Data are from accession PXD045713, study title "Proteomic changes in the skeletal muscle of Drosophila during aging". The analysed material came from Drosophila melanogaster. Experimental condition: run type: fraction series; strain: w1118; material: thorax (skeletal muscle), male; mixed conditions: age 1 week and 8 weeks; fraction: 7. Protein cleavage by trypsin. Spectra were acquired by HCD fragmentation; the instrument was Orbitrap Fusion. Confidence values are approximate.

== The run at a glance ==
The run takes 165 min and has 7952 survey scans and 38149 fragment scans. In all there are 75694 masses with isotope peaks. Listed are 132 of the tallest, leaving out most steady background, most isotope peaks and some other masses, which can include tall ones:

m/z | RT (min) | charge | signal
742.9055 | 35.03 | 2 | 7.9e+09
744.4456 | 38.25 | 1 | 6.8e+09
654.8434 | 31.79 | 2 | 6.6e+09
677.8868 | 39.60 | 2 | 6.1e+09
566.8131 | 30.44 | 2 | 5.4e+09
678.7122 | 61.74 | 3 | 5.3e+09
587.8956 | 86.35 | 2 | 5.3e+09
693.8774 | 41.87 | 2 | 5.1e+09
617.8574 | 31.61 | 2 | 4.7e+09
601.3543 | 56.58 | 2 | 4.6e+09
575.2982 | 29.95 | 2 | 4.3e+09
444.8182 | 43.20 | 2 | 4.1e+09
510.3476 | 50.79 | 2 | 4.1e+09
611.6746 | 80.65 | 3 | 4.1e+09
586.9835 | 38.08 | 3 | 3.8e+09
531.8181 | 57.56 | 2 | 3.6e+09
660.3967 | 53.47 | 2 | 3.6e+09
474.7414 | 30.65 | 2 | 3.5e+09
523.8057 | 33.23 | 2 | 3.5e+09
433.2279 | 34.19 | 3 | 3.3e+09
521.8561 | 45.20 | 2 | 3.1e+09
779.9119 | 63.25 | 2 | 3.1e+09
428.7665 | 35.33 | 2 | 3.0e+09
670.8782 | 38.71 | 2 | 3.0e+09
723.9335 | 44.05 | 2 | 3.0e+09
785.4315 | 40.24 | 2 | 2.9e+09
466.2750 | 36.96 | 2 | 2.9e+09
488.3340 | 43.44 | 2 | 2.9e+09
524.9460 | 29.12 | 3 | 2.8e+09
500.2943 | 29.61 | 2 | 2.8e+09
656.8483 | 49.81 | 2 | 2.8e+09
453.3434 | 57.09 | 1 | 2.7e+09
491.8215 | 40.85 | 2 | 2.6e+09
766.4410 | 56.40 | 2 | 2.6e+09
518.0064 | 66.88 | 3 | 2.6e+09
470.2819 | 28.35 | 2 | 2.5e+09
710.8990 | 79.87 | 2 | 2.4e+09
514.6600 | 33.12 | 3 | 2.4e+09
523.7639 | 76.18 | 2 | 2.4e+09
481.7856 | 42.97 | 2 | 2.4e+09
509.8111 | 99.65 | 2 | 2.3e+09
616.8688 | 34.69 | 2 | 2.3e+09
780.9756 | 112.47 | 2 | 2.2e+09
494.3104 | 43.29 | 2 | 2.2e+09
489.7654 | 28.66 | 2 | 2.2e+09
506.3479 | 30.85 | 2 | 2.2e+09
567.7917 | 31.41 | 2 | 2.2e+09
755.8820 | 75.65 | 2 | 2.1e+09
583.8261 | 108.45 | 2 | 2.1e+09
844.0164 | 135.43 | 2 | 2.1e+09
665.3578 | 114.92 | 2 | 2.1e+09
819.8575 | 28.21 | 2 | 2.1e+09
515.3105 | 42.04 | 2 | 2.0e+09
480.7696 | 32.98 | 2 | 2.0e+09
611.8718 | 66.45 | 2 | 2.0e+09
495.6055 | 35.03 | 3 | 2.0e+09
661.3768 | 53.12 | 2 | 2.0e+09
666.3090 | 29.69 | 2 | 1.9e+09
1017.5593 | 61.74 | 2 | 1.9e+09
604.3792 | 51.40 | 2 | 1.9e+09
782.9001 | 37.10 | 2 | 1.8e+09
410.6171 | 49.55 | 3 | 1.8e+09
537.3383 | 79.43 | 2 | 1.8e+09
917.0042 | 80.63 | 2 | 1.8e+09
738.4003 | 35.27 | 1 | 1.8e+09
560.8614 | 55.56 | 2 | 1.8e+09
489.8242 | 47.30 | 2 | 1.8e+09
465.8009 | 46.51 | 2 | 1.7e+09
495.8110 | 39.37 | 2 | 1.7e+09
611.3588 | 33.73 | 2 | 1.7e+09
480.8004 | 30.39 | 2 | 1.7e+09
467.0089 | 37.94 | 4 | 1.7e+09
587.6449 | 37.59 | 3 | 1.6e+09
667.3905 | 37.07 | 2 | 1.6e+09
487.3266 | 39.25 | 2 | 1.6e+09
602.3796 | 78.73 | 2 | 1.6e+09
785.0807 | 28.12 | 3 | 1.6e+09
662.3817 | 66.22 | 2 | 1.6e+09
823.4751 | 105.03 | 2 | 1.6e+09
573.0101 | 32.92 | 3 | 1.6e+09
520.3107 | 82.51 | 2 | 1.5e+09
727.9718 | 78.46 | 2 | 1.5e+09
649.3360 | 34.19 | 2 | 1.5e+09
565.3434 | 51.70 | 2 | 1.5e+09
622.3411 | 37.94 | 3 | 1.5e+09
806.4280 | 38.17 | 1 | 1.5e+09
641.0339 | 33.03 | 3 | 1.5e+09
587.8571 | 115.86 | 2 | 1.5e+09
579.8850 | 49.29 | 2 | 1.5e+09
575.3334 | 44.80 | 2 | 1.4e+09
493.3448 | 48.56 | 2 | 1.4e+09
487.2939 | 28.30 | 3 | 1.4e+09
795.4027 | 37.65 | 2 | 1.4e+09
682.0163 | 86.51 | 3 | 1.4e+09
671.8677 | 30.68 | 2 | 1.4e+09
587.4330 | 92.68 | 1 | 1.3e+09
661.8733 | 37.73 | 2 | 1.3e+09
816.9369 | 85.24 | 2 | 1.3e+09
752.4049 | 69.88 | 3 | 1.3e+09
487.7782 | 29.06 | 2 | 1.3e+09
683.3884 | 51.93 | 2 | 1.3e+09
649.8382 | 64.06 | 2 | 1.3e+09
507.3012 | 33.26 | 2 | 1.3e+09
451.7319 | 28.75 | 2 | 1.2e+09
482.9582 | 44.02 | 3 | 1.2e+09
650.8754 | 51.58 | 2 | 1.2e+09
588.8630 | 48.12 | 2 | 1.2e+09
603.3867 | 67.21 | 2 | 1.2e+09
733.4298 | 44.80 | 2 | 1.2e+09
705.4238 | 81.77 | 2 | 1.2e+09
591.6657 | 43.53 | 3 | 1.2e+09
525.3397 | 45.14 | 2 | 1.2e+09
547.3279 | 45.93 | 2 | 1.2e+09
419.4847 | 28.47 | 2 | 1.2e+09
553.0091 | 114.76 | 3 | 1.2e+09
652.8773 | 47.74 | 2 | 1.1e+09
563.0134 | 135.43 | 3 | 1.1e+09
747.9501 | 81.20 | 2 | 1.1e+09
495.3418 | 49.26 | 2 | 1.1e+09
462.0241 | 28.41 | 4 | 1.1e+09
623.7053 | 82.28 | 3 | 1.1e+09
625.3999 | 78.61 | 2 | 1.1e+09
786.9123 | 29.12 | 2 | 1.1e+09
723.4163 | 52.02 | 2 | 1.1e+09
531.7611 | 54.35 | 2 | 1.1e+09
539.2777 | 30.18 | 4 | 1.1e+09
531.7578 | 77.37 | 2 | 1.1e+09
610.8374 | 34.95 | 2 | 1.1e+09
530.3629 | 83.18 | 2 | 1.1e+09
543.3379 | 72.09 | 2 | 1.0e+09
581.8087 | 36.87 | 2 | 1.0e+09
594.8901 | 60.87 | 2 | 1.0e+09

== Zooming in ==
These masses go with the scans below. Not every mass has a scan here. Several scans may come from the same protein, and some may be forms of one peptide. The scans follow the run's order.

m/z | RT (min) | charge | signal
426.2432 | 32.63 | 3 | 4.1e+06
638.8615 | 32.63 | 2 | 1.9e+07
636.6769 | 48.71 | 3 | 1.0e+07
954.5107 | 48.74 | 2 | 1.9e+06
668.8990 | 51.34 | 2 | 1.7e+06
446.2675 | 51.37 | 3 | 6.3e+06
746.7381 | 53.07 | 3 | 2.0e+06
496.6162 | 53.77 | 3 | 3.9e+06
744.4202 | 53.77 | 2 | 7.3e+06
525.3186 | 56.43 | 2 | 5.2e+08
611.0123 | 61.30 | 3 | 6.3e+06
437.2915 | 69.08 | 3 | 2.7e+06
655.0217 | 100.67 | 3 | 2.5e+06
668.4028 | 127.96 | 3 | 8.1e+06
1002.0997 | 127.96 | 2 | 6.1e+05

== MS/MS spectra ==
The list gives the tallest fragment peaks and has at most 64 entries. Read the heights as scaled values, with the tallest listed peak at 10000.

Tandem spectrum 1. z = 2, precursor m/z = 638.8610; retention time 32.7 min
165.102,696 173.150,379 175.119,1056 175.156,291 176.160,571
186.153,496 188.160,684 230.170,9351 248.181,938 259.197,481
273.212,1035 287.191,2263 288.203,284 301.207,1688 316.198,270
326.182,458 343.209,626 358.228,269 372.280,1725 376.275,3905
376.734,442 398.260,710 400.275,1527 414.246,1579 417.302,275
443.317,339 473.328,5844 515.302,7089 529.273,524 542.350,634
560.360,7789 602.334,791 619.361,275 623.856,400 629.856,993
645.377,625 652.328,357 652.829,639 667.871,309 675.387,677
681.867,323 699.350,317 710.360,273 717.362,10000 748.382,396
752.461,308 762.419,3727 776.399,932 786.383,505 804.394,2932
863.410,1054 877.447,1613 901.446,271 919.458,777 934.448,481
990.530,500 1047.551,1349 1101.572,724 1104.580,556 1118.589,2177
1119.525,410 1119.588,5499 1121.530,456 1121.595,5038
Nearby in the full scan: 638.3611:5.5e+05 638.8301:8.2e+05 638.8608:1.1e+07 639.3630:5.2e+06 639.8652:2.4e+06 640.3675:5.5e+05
What each peak is:
ion	m/z
b5	717.362
intact tag	230.170
y3	560.360
b3	515.302
y2	473.328
y1	376.275
y5	762.419
b6	804.394
b1	287.191
a2	372.280
y6	877.447
b2	400.275
parent-18^2+	629.856
a6	776.399
b4	602.334
y4	675.387
y3-18	542.350
b6-18	786.383
y7	990.530
a1	259.197
b5-18	699.350
b7	901.446
Top hit: (tmt)-GIDSDSPK(tmt), 0.99
Source protein: Protein kinase C, brain isozyme (Pkc53E, P05130)

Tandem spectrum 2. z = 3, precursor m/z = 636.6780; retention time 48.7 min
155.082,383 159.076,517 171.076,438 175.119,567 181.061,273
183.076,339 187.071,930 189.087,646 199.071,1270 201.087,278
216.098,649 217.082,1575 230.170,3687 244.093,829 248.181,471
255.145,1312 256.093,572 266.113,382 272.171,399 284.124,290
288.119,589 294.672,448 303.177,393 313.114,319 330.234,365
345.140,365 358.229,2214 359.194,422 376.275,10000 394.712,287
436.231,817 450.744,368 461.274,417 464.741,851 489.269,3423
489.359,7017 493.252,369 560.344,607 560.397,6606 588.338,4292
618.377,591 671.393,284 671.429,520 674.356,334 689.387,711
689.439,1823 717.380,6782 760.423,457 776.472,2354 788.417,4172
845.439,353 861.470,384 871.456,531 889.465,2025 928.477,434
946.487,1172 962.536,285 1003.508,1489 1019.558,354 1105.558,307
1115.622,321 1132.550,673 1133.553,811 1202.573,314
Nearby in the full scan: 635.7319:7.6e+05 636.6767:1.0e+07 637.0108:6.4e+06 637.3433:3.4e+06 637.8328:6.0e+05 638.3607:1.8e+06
What each peak is:
ion	m/z
y1	376.275
y2	489.359
b4	717.380
y3	560.397
b3	588.338
b5	788.417
intact tag	230.170
b2	489.269
y5	776.472
b1	358.229
b6	889.465
y4	689.439
int. ES	217.082
b8	1003.508
int. ES-18	199.071
b7	946.487
int. GE	187.071
int. GGE	244.093
b9 isotope	1133.553
a4	689.387
b9	1132.550
int. TGG	216.098
int. ES-28	189.087
a3	560.344
int. SEA	288.119
b6-18	871.456
y4-18	671.429
int. TG	159.076
a5	760.423
b7-18	928.477
a2	461.274
a6	861.470
a1	330.234
int. TGGE	345.140
y8	1019.558
int. EA-18	183.076
y7	962.536
int. EA	201.087
Top hit: (tmt)-QMVEATGGESEALK(tmt), 0.99
Source protein: RE51716p (CG5789, A8WHL5)

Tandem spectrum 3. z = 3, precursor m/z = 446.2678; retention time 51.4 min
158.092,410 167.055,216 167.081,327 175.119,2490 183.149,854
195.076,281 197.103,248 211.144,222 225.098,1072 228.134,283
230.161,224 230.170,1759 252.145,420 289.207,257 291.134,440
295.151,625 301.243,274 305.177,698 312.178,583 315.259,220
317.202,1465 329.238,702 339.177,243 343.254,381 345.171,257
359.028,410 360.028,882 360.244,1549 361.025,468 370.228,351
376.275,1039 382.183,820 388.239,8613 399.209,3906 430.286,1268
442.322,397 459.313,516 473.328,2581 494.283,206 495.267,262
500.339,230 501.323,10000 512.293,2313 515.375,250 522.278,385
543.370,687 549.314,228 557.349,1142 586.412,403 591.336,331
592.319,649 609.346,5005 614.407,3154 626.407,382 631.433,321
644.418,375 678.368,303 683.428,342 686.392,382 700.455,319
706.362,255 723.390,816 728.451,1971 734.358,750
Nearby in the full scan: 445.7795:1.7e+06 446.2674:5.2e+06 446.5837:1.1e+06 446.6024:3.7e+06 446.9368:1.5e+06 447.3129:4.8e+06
What each peak is:
ion	m/z
b3	501.323
b2	388.239
y5	609.346
y3	399.209
b4	614.407
a3	473.328
y1	175.119
y4	512.293
b5	728.451
intact tag	230.170
a2	360.244
b1	317.202
int. SH	225.098
int. PL-28	183.149
y3-17	382.183
y6	723.390
y5^2+	305.177
y5-17	592.319
y2-17	295.151
y2	312.178
y1-17	158.092
a4	586.412
b2-18	370.228
y5-18	591.336
a5	700.455
int. LN	228.134
y4-17	495.267
a1	289.207
y6-17	706.362
int. SH-28	197.103
int. PL	211.144
y4-18	494.283
Top hit: (tmt)-SAILNPLSHR, 0.99
Source protein: Probable arginine--tRNA ligase, cytoplasmic (ArgRS, Q9VXN4)

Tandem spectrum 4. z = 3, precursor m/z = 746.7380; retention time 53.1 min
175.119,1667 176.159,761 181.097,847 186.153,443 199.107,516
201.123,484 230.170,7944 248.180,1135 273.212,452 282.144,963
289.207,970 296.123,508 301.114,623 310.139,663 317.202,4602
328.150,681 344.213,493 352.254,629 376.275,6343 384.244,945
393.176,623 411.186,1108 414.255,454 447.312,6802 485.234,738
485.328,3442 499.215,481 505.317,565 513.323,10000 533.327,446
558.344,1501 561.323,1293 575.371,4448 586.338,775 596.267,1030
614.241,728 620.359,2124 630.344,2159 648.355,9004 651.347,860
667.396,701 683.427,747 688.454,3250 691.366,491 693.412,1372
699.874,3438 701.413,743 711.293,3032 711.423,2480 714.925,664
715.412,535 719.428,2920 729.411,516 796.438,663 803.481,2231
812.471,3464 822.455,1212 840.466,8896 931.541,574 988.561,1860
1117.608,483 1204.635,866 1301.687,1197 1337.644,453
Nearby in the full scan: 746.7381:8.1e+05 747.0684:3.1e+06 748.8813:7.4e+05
What each peak is:
ion	m/z
b3	513.323
b6	840.466
intact tag	230.170
y2	447.312
y1	376.275
b1	317.202
y3	575.371
a6	812.471
a3	485.328
y11^2+	699.874
y4	688.454
b5	711.423
y5	803.481
y7	988.561
y3-17	558.344
b5-18	693.412
b6-18	822.455
y10	1301.687
int. EPPS	411.186
int. PPSEGQ	596.267
a1	289.207
int. PPS	282.144
y9	1204.635
y10^2+	651.347
int. PT-18	181.097
a5	683.427
int. QDLQ	485.234
int. PSEGQD	614.241
int. PTE	328.150
int. PTE-18	310.139
int. GQD	301.114
y6	931.541
int. PT	199.107
y11-17^2+	691.366
y8	1117.608
int. PSEGQ	499.215
b2	414.255
Top hit: (tmt)-SPVPTEPPSEGQDLQAK(tmt), 0.99
Source protein: LD24928p (CG5003, Q8MSW5)

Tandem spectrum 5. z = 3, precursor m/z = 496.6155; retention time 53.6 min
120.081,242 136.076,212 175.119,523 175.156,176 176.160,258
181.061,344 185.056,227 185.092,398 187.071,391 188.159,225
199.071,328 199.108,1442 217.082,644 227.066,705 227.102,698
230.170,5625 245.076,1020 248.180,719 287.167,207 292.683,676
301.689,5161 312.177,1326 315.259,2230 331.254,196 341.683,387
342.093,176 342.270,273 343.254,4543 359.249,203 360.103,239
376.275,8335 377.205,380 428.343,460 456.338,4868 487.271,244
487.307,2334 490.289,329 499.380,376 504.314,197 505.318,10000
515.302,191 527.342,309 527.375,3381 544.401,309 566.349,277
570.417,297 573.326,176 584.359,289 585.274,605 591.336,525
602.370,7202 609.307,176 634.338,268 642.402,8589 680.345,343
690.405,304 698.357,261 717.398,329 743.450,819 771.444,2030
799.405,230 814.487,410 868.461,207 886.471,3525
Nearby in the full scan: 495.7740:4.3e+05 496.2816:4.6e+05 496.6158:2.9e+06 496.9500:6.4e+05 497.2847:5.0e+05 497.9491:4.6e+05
What each peak is:
ion	m/z
y2	505.318
b4	642.402
y1	376.275
y3	602.370
intact tag	230.170
y3^2+	301.689
b2	456.338
b1	343.254
b6	886.471
b3	527.375
y2-18	487.307
a1	315.259
b5	771.444
int. PE-28	199.108
int. DE	245.076
a5	743.450
int. DE-18	227.066
int. PE	227.102
y3-18^2+	292.683
int. DE-28	217.082
a2	428.343
int. AD	187.071
a3	499.380
y4	717.398
y3-18	584.359
int. DED	360.103
b6-18	868.461
y1-17	359.249
int. DED-18	342.093
Top hit: (tmt)-ILADEDPEK(tmt), 0.99
Source protein: PAT complex subunit CCDC47 (CG17593, Q8SZL8)

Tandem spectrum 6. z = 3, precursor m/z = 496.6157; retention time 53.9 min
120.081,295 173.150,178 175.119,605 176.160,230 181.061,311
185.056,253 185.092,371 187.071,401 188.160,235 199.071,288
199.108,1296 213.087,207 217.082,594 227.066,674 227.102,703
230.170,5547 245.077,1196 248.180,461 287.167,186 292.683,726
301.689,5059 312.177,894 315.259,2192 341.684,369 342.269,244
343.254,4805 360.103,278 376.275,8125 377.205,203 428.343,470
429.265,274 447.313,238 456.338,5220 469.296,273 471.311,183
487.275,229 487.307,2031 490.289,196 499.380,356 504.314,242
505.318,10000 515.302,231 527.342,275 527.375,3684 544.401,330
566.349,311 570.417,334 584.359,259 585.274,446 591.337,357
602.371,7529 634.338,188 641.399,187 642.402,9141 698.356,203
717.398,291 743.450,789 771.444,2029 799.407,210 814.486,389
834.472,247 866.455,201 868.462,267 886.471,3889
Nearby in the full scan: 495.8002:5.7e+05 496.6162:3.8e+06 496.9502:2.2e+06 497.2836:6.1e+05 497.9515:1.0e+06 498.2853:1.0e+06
The same precursor as scan 5 and at about the same time. The peaks in common include that scan's b4, b5, b6, y1, y2, y3, y3^2+ and y4.
What each peak is:
ion	m/z
y2	505.318
b4	642.402
y1	376.275
y3	602.371
intact tag	230.170
b2	456.338
y3^2+	301.689
b1	343.254
b6	886.471
b3	527.375
a1	315.259
y2-18	487.307
b5	771.444
int. PE-28	199.108
int. DE	245.077
a5	743.450
y3-18^2+	292.683
int. PE	227.102
int. DE-18	227.066
int. DE-28	217.082
a2	428.343
int. AD	187.071
int. DP-28	185.092
a3	499.380
y4	717.398
int. DED	360.103
b6-18	868.462
y3-18	584.359
int. DP	213.087
Top hit: (tmt)-ILADEDPEK(tmt), 0.99
Source protein: PAT complex subunit CCDC47 (CG17593, Q8SZL8)

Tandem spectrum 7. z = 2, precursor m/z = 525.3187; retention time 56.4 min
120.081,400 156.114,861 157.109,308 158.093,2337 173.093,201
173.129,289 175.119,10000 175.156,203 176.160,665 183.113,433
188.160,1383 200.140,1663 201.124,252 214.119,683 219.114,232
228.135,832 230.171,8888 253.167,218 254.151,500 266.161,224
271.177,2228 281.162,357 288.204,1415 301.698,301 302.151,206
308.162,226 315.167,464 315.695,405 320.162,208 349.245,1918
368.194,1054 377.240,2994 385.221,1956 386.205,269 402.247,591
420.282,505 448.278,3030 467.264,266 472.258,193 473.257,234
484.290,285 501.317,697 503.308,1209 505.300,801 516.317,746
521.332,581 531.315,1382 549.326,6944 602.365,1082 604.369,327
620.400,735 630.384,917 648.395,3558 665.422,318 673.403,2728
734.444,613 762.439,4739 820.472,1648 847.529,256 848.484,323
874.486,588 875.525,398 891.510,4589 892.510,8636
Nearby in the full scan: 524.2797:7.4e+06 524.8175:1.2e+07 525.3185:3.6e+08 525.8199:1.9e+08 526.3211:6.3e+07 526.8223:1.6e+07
What each peak is:
ion	m/z
y1	175.119
intact tag	230.171
b3	549.326
b5	762.439
b4	648.395
b2	448.278
b1	377.240
y6	673.403
y1-17	158.093
y2-17	271.177
y3-17	385.221
a1	349.245
int. NL-28	200.140
y2	288.204
b3-18	531.315
y5	602.365
b4-18	630.384
int. NL	228.135
parent-18^2+	516.317
a4	620.400
y4	501.317
int. VN	214.119
a5	734.444
y3	402.247
a3	521.332
a2	420.282
int. TVN	315.167
int. TV-18	183.113
Imm-F	120.081
b6	875.525
y1-18	157.109
int. TV-28	173.129
y4-17	484.290
int. ATVN	386.205
a6	847.529
int. TV	201.124
int. AT	173.093
Top hit: (tmt)-FATVNLR, 0.99
Source protein: MIP04578p (C1C5A7)

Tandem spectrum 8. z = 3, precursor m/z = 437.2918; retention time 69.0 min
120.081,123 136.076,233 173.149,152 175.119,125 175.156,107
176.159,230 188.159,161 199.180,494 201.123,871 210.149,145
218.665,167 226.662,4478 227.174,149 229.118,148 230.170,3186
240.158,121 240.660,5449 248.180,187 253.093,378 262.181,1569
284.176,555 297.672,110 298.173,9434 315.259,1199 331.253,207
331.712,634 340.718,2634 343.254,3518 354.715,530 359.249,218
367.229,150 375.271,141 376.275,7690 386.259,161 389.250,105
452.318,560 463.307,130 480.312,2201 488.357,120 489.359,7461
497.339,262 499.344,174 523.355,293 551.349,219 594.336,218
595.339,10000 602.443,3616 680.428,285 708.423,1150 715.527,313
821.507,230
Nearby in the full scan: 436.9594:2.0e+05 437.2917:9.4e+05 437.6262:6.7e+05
What each peak is:
ion	m/z
b3	595.339
b3^2+	298.173
y1	376.275
y2	489.359
b2^2+	240.660
y3	602.443
b1	343.254
intact tag	230.170
b2	480.312
a1	315.259
b4	708.423
int. DI-28	201.123
a2	452.318
b4^2+	354.715
int. IL-28	199.180
int. HD	253.093
y4	715.527
a4	680.428
b5	821.507
y1-17	359.249
int. IL	227.174
int. DI	229.118
Top hit: (tmt)-LHDILIK(tmt), 0.99
Source protein: Probable arginine--tRNA ligase, cytoplasmic (ArgRS, Q9VXN4)

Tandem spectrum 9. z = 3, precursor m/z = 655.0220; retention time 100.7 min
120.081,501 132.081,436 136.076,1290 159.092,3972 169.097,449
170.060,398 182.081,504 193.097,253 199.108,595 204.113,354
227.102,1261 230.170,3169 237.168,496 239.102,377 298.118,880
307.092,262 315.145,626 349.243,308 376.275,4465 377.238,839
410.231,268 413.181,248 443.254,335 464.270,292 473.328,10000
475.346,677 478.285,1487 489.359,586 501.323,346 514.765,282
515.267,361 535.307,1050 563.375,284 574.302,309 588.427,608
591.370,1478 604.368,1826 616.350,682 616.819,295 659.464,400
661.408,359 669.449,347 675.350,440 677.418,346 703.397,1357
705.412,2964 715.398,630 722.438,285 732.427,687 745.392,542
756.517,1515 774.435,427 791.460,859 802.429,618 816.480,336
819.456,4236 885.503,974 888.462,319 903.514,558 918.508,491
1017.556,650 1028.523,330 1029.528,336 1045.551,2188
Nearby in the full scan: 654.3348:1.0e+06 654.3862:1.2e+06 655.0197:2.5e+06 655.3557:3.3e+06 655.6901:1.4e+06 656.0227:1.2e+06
What each peak is:
ion	m/z
y2	473.328
y1	376.275
b5	819.456
Imm-W	159.092
intact tag	230.170
b4	705.412
b7	1045.551
y3	604.368
b2	478.285
b3	591.370
int. PE	227.102
a5	791.460
b1	377.238
y4	732.427
a7	1017.556
y4-17	715.398
int. WQ	315.145
b5-17	802.429
int. PE-28	199.108
Imm-F	120.081
y2^2+	237.168
y5	918.508
y6-18^2+	515.267
a4	677.418
y6-18	1029.528
b7-17	1028.523
a1	349.243
a3	563.375
int. PEW	413.181
Top hit: (tmt)-FTLNNPEWQMPK(tmt), 0.99
Source protein: Autophagy-related protein 9 (Atg9, A0A0B4KF86)

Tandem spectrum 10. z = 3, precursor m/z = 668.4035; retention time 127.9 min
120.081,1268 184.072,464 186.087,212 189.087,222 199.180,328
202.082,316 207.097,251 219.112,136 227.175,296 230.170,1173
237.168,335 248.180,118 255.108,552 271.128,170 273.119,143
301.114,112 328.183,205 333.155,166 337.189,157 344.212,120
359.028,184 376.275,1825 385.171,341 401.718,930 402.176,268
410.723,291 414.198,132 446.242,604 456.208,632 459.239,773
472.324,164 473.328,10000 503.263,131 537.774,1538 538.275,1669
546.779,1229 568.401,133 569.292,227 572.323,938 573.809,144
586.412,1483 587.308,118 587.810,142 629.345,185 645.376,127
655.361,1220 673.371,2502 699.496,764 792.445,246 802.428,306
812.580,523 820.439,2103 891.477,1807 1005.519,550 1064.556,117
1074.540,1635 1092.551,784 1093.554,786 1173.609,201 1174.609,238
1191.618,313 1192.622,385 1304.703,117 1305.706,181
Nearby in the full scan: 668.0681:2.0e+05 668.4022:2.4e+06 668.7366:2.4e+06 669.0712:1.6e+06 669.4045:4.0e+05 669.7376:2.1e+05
What each peak is:
ion	m/z
y2	473.328
b4	673.371
b5	820.439
y1	376.275
b6	891.477
b8-18	1074.540
y3	586.412
Imm-F	120.081
b4-18	655.361
intact tag	230.170
b3	572.323
b8 isotope	1093.554
b8	1092.551
b2	459.239
y4	699.496
int. ANS-18	255.108
b7	1005.519
y5	812.580
int. NS-18	184.072
b9 isotope	1192.622
y2^2+	237.168
int. LL-28	199.180
int. NS	202.082
b9	1191.618
b5-18	802.428
int. LL	227.175
a5	792.445
b9-18 isotope	1174.609
int. AN	186.087
b9-18	1173.609
b10 isotope	1305.706
int. FAN	333.155
int. ANS	273.119
int. FA	219.112
y3-18	568.401
a4	645.376
b1	344.212
a8	1064.556
b10	1304.703
Top hit: (tmt)-NDLTFANSVLLLPK(tmt), 0.99
Source protein: Maltase A3 (Mal-A3, P07192)

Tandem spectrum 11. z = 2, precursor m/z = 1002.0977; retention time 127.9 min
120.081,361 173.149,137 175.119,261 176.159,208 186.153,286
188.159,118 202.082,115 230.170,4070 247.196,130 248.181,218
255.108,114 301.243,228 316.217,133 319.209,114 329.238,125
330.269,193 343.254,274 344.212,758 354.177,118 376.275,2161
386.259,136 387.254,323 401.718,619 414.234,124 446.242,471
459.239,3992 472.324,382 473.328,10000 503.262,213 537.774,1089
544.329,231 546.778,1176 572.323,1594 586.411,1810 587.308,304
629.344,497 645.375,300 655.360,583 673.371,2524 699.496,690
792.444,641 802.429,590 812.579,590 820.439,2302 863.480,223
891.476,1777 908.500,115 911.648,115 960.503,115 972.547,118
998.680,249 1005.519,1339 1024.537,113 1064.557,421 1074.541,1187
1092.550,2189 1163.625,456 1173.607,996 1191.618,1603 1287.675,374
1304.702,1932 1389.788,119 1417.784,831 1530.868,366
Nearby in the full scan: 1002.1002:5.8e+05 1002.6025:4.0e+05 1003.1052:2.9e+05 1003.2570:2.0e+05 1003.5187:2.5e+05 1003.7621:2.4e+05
Same neutral mass as scan 10, in a different charge state and at about the same time. Shared peaks include that scan's b8, b9, b10, y1, y2, y3, y4 and y5.
What each peak is:
ion	m/z
y2	473.328
intact tag	230.170
b2	459.239
b4	673.371
b5	820.439
b8	1092.550
y1	376.275
b10	1304.702
y3	586.411
b6	891.476
b9	1191.618
b3	572.323
b7	1005.519
b8-18	1074.541
b9-18	1173.607
b11	1417.784
b1	344.212
y4	699.496
a5	792.444
b5-18	802.429
y5	812.579
b4-18	655.360
a9	1163.625
a8	1064.557
b10-17	1287.675
b12	1530.868
Imm-F	120.081
a4	645.375
y7	998.680
a3	544.329
a6	863.480
a1	316.217
int. NSVL	414.234
a11	1389.788
int. NS	202.082
y6	911.648
Top hit: (tmt)-NDLTFANSVLLLPK(tmt), 0.99
Source protein: Maltase A3 (Mal-A3, P07192)

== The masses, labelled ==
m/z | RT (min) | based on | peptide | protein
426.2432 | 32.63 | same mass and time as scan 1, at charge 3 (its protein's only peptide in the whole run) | (tmt)-GIDSDSPK(tmt) | Pkc53E (rests on one peptide)
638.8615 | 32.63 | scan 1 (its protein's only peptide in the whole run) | (tmt)-GIDSDSPK(tmt) | Pkc53E (rests on one peptide)
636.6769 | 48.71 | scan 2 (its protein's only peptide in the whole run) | (tmt)-QMVEATGGESEALK(tmt) | RE51716p (A8WHL5) (rests on one peptide)
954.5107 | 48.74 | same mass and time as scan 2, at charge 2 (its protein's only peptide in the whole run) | (tmt)-QMVEATGGESEALK(tmt) | RE51716p (A8WHL5) (rests on one peptide)
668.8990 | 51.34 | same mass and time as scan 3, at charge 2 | (tmt)-SAILNPLSHR | ArgRS
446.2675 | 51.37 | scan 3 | (tmt)-SAILNPLSHR | ArgRS
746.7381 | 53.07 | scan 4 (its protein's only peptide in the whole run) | (tmt)-SPVPTEPPSEGQDLQAK(tmt) | LD24928p (Q8MSW5) (rests on one peptide)
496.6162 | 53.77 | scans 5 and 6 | (tmt)-ILADEDPEK(tmt) | PAT complex subunit CCDC47 (Q8SZL8)
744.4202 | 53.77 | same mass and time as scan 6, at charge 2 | (tmt)-ILADEDPEK(tmt) | PAT complex subunit CCDC47 (Q8SZL8)
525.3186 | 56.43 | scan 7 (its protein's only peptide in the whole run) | (tmt)-FATVNLR | MIP04578p (C1C5A7) (rests on one peptide)
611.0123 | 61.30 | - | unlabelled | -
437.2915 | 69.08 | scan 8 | (tmt)-LHDILIK(tmt) | ArgRS
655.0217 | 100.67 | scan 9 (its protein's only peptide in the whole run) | (tmt)-FTLNNPEWQMPK(tmt) | Atg9 (rests on one peptide)
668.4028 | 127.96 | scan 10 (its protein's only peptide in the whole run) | (tmt)-NDLTFANSVLLLPK(tmt) | Mal-A3 (rests on one peptide)
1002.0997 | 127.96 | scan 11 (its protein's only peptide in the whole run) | (tmt)-NDLTFANSVLLLPK(tmt) | Mal-A3 (rests on one peptide)

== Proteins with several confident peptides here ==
- Scans 3 and 8: 2 peptides of Probable arginine--tRNA ligase, cytoplasmic (ArgRS, Q9VXN4). These scans cover residues 432-441 and 587-593 of its 665 residues.